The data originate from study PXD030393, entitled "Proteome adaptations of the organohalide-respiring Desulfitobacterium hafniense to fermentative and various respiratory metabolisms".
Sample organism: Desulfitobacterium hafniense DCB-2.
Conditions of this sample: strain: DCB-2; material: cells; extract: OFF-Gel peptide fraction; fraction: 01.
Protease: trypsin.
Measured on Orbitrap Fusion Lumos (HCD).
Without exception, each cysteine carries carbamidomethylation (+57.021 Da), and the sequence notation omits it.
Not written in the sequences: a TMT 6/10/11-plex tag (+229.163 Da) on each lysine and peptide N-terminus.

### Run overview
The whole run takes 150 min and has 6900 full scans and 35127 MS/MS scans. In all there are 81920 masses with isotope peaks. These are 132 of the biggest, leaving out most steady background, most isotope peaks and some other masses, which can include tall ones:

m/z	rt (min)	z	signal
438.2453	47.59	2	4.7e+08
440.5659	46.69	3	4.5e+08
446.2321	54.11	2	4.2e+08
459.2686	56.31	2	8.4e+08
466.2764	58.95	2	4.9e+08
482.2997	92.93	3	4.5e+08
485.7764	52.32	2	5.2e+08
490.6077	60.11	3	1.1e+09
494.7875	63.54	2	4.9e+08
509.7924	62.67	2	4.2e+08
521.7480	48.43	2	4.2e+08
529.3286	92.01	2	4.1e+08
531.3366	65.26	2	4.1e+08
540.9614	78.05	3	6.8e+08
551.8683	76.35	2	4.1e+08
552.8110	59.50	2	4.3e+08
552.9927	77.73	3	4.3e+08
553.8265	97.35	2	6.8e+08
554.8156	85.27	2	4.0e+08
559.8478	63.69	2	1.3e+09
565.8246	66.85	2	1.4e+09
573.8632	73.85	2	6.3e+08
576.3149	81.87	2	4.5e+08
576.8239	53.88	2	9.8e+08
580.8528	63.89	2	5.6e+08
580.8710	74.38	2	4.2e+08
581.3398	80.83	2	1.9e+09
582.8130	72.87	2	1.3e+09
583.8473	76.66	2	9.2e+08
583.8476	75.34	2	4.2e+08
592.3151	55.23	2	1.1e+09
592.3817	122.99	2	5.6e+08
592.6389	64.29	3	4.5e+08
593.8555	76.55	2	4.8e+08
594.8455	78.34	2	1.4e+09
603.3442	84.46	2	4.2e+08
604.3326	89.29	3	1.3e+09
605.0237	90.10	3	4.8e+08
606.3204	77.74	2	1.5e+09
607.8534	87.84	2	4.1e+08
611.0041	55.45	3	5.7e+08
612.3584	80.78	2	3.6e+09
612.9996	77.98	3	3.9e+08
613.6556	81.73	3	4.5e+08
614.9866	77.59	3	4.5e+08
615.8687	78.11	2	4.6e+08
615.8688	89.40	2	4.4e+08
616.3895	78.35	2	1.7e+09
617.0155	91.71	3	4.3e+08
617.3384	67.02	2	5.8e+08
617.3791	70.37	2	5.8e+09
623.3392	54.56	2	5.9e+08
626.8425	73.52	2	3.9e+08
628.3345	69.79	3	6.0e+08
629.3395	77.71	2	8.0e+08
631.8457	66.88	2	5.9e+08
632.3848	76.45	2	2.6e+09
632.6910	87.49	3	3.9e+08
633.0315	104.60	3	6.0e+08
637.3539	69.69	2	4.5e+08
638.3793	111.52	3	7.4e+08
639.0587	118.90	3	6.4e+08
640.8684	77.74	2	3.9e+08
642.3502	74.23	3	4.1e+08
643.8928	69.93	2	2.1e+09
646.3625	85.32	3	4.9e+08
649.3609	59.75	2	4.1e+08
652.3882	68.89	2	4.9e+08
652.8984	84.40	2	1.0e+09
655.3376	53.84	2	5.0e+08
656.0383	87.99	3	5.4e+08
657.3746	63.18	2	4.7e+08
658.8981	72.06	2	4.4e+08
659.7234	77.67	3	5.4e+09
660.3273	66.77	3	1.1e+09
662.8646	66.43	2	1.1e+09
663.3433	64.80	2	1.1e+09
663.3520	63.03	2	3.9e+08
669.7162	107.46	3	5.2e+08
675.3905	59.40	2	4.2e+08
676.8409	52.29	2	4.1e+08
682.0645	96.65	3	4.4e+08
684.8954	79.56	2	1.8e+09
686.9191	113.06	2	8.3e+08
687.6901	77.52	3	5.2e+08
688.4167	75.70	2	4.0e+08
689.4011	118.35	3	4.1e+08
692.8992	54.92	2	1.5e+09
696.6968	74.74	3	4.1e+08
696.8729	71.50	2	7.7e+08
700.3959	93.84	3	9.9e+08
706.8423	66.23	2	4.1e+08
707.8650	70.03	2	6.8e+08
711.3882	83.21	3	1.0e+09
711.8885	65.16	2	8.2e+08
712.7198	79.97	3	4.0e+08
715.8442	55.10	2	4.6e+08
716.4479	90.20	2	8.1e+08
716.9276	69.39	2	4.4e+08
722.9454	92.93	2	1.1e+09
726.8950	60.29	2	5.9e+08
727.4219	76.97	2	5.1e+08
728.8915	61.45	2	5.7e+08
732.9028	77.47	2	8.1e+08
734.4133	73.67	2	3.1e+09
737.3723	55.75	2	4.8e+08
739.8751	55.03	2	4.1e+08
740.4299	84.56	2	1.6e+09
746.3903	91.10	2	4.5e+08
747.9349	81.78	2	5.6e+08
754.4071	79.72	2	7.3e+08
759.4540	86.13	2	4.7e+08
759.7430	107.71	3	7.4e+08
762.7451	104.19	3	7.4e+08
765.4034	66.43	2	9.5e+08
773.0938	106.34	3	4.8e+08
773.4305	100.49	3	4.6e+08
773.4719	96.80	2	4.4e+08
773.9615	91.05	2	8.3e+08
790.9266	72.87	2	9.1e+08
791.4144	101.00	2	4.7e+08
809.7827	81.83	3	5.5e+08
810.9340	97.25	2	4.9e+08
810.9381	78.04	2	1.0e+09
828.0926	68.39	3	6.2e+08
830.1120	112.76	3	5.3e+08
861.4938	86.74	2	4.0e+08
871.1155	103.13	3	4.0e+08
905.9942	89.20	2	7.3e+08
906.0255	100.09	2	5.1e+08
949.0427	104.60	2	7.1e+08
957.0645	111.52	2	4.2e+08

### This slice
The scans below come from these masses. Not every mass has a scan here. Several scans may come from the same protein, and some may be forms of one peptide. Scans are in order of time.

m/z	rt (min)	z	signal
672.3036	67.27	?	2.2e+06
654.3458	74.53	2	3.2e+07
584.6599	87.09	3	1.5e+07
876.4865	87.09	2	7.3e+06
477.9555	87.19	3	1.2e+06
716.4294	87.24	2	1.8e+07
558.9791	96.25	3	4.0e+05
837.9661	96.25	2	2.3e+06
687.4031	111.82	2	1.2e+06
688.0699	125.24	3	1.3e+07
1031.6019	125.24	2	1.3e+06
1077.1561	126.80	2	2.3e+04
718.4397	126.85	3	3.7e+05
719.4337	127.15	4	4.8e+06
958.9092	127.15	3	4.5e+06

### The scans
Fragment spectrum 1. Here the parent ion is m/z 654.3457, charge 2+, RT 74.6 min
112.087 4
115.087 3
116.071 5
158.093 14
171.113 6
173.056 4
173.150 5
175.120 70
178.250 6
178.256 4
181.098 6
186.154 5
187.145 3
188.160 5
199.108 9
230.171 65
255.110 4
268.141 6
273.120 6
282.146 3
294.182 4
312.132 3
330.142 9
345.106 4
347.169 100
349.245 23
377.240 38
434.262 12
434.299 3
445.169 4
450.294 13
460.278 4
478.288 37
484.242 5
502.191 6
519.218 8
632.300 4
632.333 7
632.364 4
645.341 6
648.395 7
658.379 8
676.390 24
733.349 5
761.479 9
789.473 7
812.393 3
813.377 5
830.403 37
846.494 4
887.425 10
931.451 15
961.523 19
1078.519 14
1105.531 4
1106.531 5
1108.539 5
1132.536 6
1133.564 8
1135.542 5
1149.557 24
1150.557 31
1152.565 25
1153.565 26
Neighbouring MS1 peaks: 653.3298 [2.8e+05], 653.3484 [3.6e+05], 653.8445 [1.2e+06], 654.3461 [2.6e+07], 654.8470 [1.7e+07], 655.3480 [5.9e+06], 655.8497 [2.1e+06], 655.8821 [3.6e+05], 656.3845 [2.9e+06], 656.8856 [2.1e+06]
Ion assignments: y1 +R 175.120; y3 +GD 347.169; y5 +GD 519.218; y6 +I 632.300; y7 +T 733.349; y8 +P 830.403; y9 +T 931.451; b1 +F 377.240; b2 +T 478.288; b4 +PT 676.390; b5 +I 789.473; b6 +G 846.494; b7 +D 961.523; b9 +GD 1133.564; y1-NH3 158.093; y2-NH3 273.120; y3-NH3 330.142; y4-NH3 445.169; y5-NH3 502.191; y8-H2O 812.393; y8-NH3 813.377; b2-H2O 460.278; b4-H2O 658.379; a1 349.245; a2 450.294; a4 648.395; a5 761.479; p-H2O^2 645.341; internal IG 171.113; internal GD 173.056; internal TP-H2O 181.098; internal TP 199.108; internal GDGD 345.106; internal PTIGD 484.242; R-NH3 immonium 112.087; tag ion 230.171
Matches:
1. FTPTIGDGDR (99%)

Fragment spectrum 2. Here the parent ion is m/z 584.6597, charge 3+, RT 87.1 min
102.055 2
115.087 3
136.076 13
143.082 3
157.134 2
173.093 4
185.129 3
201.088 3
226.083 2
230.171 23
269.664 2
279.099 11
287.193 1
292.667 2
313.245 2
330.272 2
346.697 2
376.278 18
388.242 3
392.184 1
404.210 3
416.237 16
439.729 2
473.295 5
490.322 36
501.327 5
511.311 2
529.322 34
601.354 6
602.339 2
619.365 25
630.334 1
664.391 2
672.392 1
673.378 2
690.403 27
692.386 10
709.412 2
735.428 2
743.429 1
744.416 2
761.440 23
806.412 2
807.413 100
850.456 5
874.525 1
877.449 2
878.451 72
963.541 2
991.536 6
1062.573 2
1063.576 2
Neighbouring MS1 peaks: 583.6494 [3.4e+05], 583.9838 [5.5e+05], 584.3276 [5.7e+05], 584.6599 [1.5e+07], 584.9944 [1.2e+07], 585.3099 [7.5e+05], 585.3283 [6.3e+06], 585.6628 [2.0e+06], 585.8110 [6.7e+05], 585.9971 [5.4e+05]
Ion assignments: y1 +K 376.278; y2 +N 490.322; y3 +E 619.365; y4 +A 690.403; y5 +A 761.440; y6 +I 874.525; b1 +G 287.193; b2 +E 416.237; b3 +I 529.322; b4 +Y 692.386; b5 +D 807.413; b6 +A 878.451; b7 +I 991.536; b8 +A 1062.573; y2-NH3 473.295; y3-H2O 601.354; y3-NH3 602.339; y4-H2O 672.392; y4-NH3 673.378; y5-H2O 743.429; y5-NH3 744.416; b3-H2O 511.311; a2 388.242; a3 501.327; a4 664.391; a6 850.456; a7 963.541; internal AA-CO 115.087; internal AA 143.082; internal AI-CO 157.134; internal AE-CO 173.093; internal AI 185.129; internal AE 201.088; internal YD 279.099; internal IYD 392.184; E immonium 102.055; Y immonium 136.076; tag ion 230.171; b8+i 1063.576
Matches:
1. GEIYDAIAAENK (99%)

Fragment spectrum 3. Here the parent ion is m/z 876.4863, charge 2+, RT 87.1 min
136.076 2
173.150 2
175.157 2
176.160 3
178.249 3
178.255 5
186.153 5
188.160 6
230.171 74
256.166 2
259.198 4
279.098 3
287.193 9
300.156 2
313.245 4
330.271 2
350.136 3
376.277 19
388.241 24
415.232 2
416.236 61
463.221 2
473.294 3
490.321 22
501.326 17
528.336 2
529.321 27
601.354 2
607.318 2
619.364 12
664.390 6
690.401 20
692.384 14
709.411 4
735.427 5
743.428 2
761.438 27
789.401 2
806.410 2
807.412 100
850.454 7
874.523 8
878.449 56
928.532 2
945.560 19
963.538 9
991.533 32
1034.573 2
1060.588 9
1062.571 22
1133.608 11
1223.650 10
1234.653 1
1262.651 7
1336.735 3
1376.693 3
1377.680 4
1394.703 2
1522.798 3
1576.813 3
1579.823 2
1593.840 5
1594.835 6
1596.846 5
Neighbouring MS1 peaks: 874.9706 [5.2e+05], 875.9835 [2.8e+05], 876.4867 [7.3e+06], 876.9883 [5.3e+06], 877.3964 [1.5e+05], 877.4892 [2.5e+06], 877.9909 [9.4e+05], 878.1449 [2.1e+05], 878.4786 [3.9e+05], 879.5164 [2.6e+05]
The same neutral mass as scan 2, at another charge and at about the same time. Shared peaks include that scan's b7, b8, y1, y2, y3, y4, y5 and y6.
Ion assignments: y1 +K 376.277; y2 +N 490.321; y3 +E 619.364; y4 +A 690.401; y5 +A 761.438; y6 +I 874.523; y7 +A 945.560; y8 +D 1060.588; y9 +Y 1223.650; y10 +I 1336.735; b1 +G 287.193; b2 +E 416.236; b3 +I 529.321; b4 +Y 692.384; b5 +D 807.412; b6 +A 878.449; b7 +I 991.533; b8 +A 1062.571; b9 +A 1133.608; b10 +E 1262.651; b11 +N 1376.693; y2-NH3 473.294; y3-H2O 601.354; y5-H2O 743.428; y7-NH3 928.532; b5-H2O 789.401; a1 259.198; a2 388.241; a3 501.326; a4 664.390; a6 850.454; a7 963.538; a8 1034.573; a10 1234.653; internal AIA 256.166; internal YD 279.098; internal DAI 300.156; internal YDA 350.136; internal IYDA 463.221; Y immonium 136.076; tag ion 230.171
Matches:
1. GEIYDAIAAENK (99%)

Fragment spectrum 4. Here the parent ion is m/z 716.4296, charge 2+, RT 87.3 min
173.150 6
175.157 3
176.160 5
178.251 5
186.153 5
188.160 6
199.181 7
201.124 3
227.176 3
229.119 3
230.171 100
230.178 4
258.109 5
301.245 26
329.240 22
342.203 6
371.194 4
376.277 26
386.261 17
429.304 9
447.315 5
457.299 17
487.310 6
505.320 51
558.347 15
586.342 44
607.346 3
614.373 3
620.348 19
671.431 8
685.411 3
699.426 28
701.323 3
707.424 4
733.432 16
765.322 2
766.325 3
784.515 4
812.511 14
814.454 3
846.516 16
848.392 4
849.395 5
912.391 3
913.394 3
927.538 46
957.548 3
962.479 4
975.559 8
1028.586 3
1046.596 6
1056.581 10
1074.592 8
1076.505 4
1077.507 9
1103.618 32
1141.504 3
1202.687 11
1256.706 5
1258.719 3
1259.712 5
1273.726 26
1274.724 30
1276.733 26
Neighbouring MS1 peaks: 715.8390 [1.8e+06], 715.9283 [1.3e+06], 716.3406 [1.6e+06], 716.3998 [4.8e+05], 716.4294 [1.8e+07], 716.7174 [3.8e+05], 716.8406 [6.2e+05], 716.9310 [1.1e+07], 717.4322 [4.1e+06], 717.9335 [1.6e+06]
Ion assignments: y1 +K 376.277; y2 +E 505.320; y3 +D 620.348; y4 +L 733.432; y5 +L 846.516; y6 +E 975.559; y7 +A 1046.596; y8 +G 1103.618; b1 +V 329.240; b2 +G 386.261; b3 +A 457.299; b4 +E 586.342; b5 +L 699.426; b6 +L 812.511; b7 +D 927.538; b8 +E 1056.581; y2-H2O 487.310; y6-H2O 957.548; y7-H2O 1028.586; a1 301.245; a3 429.304; a4 558.347; a5 671.431; a6 784.515; p-H2O^2 707.424; internal LL-CO 199.181; internal LD-CO 201.124; internal LL 227.176; internal LD 229.119; internal GAE 258.109; internal LLD 342.203; internal GAEL 371.194; tag ion 230.171
Matches:
1. VGAELLDEK (99%)

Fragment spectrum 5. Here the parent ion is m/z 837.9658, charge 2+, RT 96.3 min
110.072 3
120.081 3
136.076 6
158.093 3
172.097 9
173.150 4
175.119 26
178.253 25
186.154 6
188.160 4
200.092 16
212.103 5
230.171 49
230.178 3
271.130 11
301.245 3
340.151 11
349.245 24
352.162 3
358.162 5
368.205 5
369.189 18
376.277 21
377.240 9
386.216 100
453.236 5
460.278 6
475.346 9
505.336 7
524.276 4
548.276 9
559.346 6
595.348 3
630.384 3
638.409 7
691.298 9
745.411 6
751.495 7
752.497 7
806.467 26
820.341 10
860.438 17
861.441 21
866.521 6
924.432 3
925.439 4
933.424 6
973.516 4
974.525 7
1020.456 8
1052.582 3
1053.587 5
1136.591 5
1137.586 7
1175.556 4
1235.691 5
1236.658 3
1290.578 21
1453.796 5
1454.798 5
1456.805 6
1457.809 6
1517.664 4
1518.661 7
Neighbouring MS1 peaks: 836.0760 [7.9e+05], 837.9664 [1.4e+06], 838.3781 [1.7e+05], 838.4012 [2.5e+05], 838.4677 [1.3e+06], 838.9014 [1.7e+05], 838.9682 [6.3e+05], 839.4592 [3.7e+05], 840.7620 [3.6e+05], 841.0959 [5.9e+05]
Ion assignments: y1 +K 376.277; y2 +V 475.346; y3 +Y 638.409; y4 +I 751.495; y5 +D 866.521; y7 +AD 1052.582; b1 +F 377.240; b2 +M(ox) 524.276; b6 924.432; b2-CH4SO 460.278; b3-CH4SO 559.346; b4-CH4SO 630.384; b5-CH4SO 745.411; b6-CH4SO 860.438; b7-CH4SO 973.516; b8-CH4SO 1136.591; a1 349.245; a3 595.348; F immonium 120.081; Y immonium 136.076; tag ion 230.171
Matches:
1. FM(ox)VADDIYVK (99%)

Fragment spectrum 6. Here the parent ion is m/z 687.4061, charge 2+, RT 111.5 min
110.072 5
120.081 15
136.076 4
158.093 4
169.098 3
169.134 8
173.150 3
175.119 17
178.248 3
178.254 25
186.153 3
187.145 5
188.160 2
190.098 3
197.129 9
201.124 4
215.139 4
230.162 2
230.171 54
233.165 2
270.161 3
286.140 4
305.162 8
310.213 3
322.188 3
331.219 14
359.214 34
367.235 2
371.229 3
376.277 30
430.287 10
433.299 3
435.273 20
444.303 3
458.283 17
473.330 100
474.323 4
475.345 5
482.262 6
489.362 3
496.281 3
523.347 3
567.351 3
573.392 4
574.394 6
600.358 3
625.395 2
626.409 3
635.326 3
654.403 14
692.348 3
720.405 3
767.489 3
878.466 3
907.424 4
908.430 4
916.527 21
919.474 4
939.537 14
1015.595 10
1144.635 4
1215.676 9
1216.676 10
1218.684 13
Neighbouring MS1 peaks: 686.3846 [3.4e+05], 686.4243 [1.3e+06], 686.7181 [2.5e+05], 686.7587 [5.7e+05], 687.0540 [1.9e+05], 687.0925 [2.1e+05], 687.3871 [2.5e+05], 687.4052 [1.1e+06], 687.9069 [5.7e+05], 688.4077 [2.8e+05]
Ion assignments: y1 +R 175.119; y2 +F 322.188; y3 +I 435.273; y6 +IGD 720.405; y8 +PV 916.527; y9 +V 1015.595; b1 +E 359.214; b2 +V 458.283; b4 +PV 654.403; b5 +I 767.489; b7 +GD 939.537; y1-NH3 158.093; y2-NH3 305.162; a1 331.219; a2 430.287; a4 626.409; internal IGD 286.140; internal PVI 310.213; internal PVIG 367.235; internal PVIGD 482.262; F immonium 120.081; tag ion 230.171
Matches:
1. EVPVIGDIFR (99%)

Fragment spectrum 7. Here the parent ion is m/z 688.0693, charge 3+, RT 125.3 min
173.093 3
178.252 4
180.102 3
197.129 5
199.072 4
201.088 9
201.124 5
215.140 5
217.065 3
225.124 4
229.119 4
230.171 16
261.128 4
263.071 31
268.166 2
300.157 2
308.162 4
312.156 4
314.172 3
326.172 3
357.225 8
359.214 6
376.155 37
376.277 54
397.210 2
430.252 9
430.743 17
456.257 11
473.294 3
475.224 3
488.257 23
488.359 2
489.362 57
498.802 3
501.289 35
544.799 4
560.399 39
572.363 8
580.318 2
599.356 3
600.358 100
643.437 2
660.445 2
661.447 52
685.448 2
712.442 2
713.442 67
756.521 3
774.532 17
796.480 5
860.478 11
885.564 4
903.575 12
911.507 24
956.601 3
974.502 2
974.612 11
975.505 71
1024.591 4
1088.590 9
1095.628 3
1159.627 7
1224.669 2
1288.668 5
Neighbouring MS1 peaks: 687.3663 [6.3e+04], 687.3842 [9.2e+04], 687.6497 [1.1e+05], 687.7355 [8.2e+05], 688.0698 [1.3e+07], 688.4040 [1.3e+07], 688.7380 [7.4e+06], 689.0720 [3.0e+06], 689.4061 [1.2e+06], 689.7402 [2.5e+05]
Ion assignments: y1 +K 376.277; y2 +L 489.362; y3 +A 560.399; y4 +T 661.447; y5 +L 774.532; y6 +E 903.575; y7 +A 974.612; b1 +E 359.214; b2 +A 430.252; b3 +A 501.289; b4 +V 600.358; b5 +L 713.442; b6 +M(ox) 860.478; b7 +D 975.505; b8 +L 1088.590; b9 +A 1159.627; b10 +E 1288.668; y4-H2O 643.437; y5-H2O 756.521; y6-H2O 885.564; y7-H2O 956.601; b6-CH4SO 796.480; b7-CH4SO 911.507; b8-CH4SO 1024.591; b9-CH4SO 1095.628; b10-CH4SO 1224.669; a3 473.294; a4 572.363; a5 685.448; internal TA 173.093; internal LT-H2O 197.129; internal AE 201.088; internal DL-CO 201.124; internal LT 215.140; internal DL 229.119; internal LM(ox) 261.128; internal M(ox)D 263.071; internal DLA 300.157; internal LAE 314.172; internal LM(ox)D 376.155; internal VLM(ox)D 475.224; tag ion 230.171
Matches:
1. EAAVLM(ox)DLAELTALK (99%)

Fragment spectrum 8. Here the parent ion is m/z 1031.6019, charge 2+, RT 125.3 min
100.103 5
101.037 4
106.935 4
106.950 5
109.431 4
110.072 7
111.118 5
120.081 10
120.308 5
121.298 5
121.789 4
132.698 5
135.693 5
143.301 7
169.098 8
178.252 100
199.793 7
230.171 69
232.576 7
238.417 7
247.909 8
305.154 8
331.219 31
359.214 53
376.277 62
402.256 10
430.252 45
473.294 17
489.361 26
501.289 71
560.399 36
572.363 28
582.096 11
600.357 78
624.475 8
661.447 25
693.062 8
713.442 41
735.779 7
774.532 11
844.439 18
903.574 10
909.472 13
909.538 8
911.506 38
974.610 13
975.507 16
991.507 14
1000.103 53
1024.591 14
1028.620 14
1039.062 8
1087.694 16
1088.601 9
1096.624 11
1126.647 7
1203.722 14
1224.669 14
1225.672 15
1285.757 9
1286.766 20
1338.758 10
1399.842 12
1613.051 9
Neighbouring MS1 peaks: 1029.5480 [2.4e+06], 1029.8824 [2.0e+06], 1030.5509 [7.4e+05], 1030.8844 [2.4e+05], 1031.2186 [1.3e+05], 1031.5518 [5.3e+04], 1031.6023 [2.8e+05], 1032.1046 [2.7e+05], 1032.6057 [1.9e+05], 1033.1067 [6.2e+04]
Same neutral mass as scan 7, at another charge and at about the same time. The peaks in common include scan 7's b7, y1, y2, y3, y4, y5, y6 and y7.
Ion assignments: y1 +K 376.277; y2 +L 489.361; y3 +A 560.399; y4 +T 661.447; y5 +L 774.532; y6 +E 903.574; y7 +A 974.610; y8 +L 1087.694; b1 +E 359.214; b2 +A 430.252; b3 +A 501.289; b4 +V 600.357; b5 +L 713.442; b7 +M(ox)D 975.507; y10-CH4SO 1285.757; b7-CH4SO 911.506; b8-CH4SO 1024.591; b10-CH4SO 1224.669; a1 331.219; a2 402.256; a3 473.294; a4 572.363; tag ion 230.171; b10-CH4SO+i 1225.672
Matches:
1. EAAVLM(ox)DLAELTALK (99%)

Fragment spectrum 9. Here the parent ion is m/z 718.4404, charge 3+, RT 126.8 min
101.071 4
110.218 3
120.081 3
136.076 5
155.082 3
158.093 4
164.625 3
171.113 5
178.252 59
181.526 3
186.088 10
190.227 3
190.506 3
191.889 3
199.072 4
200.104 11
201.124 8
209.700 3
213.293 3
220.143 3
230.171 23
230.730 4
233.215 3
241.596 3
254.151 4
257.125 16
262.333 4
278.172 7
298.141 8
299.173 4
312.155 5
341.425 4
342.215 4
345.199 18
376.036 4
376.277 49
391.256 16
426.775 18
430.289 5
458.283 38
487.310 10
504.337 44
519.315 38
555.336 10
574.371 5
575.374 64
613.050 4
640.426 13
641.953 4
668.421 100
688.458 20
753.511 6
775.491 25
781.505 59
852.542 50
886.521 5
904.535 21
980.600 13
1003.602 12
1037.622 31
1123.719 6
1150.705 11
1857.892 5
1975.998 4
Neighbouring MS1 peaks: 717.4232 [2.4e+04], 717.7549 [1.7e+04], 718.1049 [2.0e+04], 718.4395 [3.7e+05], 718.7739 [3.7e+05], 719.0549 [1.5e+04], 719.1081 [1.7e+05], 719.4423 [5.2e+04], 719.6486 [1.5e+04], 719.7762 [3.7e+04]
Ion assignments: y1 +K 376.277; y2 +Q 504.337; y3 +A 575.374; y4 +L 688.458; y5 +S 775.491; y6 +E 904.535; y7 +V 1003.602; b1 +D 345.199; b2 +I 458.283; b3 +P 555.336; b4 +I 668.421; b5 +I 781.505; b6 +A 852.542; b7 +Q 980.600; b8 +G 1037.622; b9 +I 1150.705; y2-NH3 487.310; y6-H2O 886.521; a2 430.289; a4 640.426; a5 753.511; internal QG-CO 158.093; internal GI 171.113; internal QG 186.088; internal AQ 200.104; internal SL 201.124; internal AQG 257.125; internal QGI 299.173; Q immonium 101.071; tag ion 230.171
Matches:
1. DIPIIAQGIVESLAQK (99%)

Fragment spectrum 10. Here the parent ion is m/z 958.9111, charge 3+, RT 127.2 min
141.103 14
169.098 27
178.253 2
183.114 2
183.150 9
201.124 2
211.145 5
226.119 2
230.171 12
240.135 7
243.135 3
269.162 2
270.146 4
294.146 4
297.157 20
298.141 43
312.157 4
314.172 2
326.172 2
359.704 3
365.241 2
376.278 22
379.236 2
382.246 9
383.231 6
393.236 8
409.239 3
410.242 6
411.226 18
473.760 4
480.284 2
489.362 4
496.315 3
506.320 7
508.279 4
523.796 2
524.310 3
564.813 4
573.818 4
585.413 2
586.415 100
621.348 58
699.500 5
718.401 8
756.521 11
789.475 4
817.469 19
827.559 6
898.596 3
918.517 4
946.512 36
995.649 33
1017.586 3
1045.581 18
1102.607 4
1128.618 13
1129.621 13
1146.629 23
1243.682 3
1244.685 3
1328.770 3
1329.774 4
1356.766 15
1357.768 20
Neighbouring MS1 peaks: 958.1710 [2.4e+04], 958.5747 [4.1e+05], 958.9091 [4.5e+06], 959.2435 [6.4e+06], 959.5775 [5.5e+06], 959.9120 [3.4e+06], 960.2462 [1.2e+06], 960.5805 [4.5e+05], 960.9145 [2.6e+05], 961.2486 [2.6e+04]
Ion assignments: y1 +K 376.278; y2 +L 489.362; y3 +P 586.415; y4 +I 699.500; y5 +G 756.521; y6 +A 827.559; y7 +A 898.596; y8 +P 995.649; b1 +Y 393.236; b2 +I 506.320; b3 +D 621.348; b4 +P 718.401; b5 +V 817.469; b6 +E 946.512; b7 +V 1045.581; b8 +T 1146.629; b9 +P 1243.682; b10 +I 1356.766; b8-H2O 1128.618; a1 365.241; a5 789.475; a6 918.517; a7 1017.586; a10 1328.770; internal PA-CO 141.103; internal PA 169.098; internal VT-H2O 183.114; internal PI-CO 183.150; internal VT 201.124; internal PI 211.145; internal PAA 240.135; internal EL 243.135; internal PAAG 297.157; internal PAE 298.141; internal DPV 312.157; internal AEL 314.172; internal IDP 326.172; internal PIPA 379.236; internal PAAGI 410.242; internal IPAE 411.226; internal PIPAE 508.279; internal PAELL 524.310; tag ion 230.171; b8-H2O+i 1129.621; b9+i 1244.685; a10+i 1329.774; b10+i 1357.768
Matches:
1. YIDPVEVTPIPAELLPAAGIPLK (99%)

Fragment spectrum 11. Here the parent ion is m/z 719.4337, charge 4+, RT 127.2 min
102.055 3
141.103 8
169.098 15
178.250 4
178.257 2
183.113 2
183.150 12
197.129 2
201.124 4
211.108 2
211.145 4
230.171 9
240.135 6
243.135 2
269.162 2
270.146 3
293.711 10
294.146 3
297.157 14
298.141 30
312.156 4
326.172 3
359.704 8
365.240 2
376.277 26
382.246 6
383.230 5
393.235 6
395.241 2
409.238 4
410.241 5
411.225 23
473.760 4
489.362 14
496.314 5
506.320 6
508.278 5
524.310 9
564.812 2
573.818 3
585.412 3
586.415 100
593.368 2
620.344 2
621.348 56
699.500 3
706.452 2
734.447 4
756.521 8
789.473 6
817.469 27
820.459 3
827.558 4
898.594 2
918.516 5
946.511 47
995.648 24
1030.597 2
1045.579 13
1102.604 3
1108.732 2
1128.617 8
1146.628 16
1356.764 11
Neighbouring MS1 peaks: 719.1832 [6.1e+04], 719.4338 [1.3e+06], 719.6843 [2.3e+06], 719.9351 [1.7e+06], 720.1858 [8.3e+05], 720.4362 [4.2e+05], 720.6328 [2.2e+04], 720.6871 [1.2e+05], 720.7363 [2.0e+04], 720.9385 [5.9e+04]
Same neutral mass as scan 10, in a different charge state and at about the same time. Recurring here: scan 10's y1, y2, y3, y4, y5, y6, y7 and y8.
Ion assignments: y1 +K 376.277; y2 +L 489.362; y3 +P 586.415; y3^2 293.711; y4 +I 699.500; y5 +G 756.521; y6 +A 827.558; y7 +A 898.594; y8 +P 995.648; y9 +L 1108.732; b1 +Y 393.235; b2 +I 506.320; b3 +D 621.348; b5 +PV 817.469; b6 +E 946.511; b7 +V 1045.579; b8 +T 1146.628; b10 +PI 1356.764; b8-H2O 1128.617; a1 365.240; a5 789.473; a6 918.516; internal PA-CO 141.103; internal PA 169.098; internal VT-H2O 183.113; internal PI-CO 183.150; internal PV 197.129; internal VT 201.124; internal PI 211.145; internal PAA 240.135; internal EL 243.135; internal PAAG 297.157; internal PAE 298.141; internal DPV 312.156; internal IDP 326.172; internal PAAGI 410.241; internal IPAE 411.225; internal PIPAE 508.278; internal PAELL 524.310; E immonium 102.055; tag ion 230.171
Matches:
1. YIDPVEVTPIPAELLPAAGIPLK (99%)

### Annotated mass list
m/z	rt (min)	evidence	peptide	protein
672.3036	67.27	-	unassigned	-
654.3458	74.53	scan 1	FTPTIGDGDR	Putative cell wall binding repeat 2-containing protein (B8FWK9)
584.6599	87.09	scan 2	GEIYDAIAAENK	csrA
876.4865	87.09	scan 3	GEIYDAIAAENK	csrA
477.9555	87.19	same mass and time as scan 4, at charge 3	VGAELLDEK	Putative cell wall binding repeat 2-containing protein (B8FWK9)
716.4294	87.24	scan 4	VGAELLDEK	Putative cell wall binding repeat 2-containing protein (B8FWK9)
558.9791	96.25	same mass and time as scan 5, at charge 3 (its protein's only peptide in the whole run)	FM(ox)VADDIYVK	Transcriptional regulator, LysR family (B8FRG0) (rests on one peptide)
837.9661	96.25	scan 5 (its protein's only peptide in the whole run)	FM(ox)VADDIYVK	Transcriptional regulator, LysR family (B8FRG0) (rests on one peptide)
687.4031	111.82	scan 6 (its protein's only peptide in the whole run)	EVPVIGDIFR	DUF4179 domain-containing protein (B8FS12) (rests on one peptide)
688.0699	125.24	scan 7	EAAVLM(ox)DLAELTALK	csrA
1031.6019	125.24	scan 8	EAAVLM(ox)DLAELTALK	csrA
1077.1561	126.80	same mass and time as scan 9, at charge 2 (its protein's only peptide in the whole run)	DIPIIAQGIVESLAQK	Cyclic nucleotide-binding protein (B8G1E0) (rests on one peptide)
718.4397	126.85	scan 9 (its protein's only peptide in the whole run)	DIPIIAQGIVESLAQK	Cyclic nucleotide-binding protein (B8G1E0) (rests on one peptide)
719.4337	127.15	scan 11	YIDPVEVTPIPAELLPAAGIPLK	Putative cell wall binding repeat 2-containing protein (B8FWK9)
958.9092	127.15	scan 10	YIDPVEVTPIPAELLPAAGIPLK	Putative cell wall binding repeat 2-containing protein (B8FWK9)

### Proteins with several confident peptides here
- Scans 1, 4, 10 and 11: 3 peptides of Putative cell wall binding repeat 2-containing protein (Dhaf_4506, B8FWK9). These scans cover residues 128-136, 139-148 and 201-223 of its 619 residues.
- Scans 2, 3, 7 and 8: 2 peptides of Translational regulator CsrA (csrA, B8FTV6). These scans cover residues 45-71 of its 77 residues.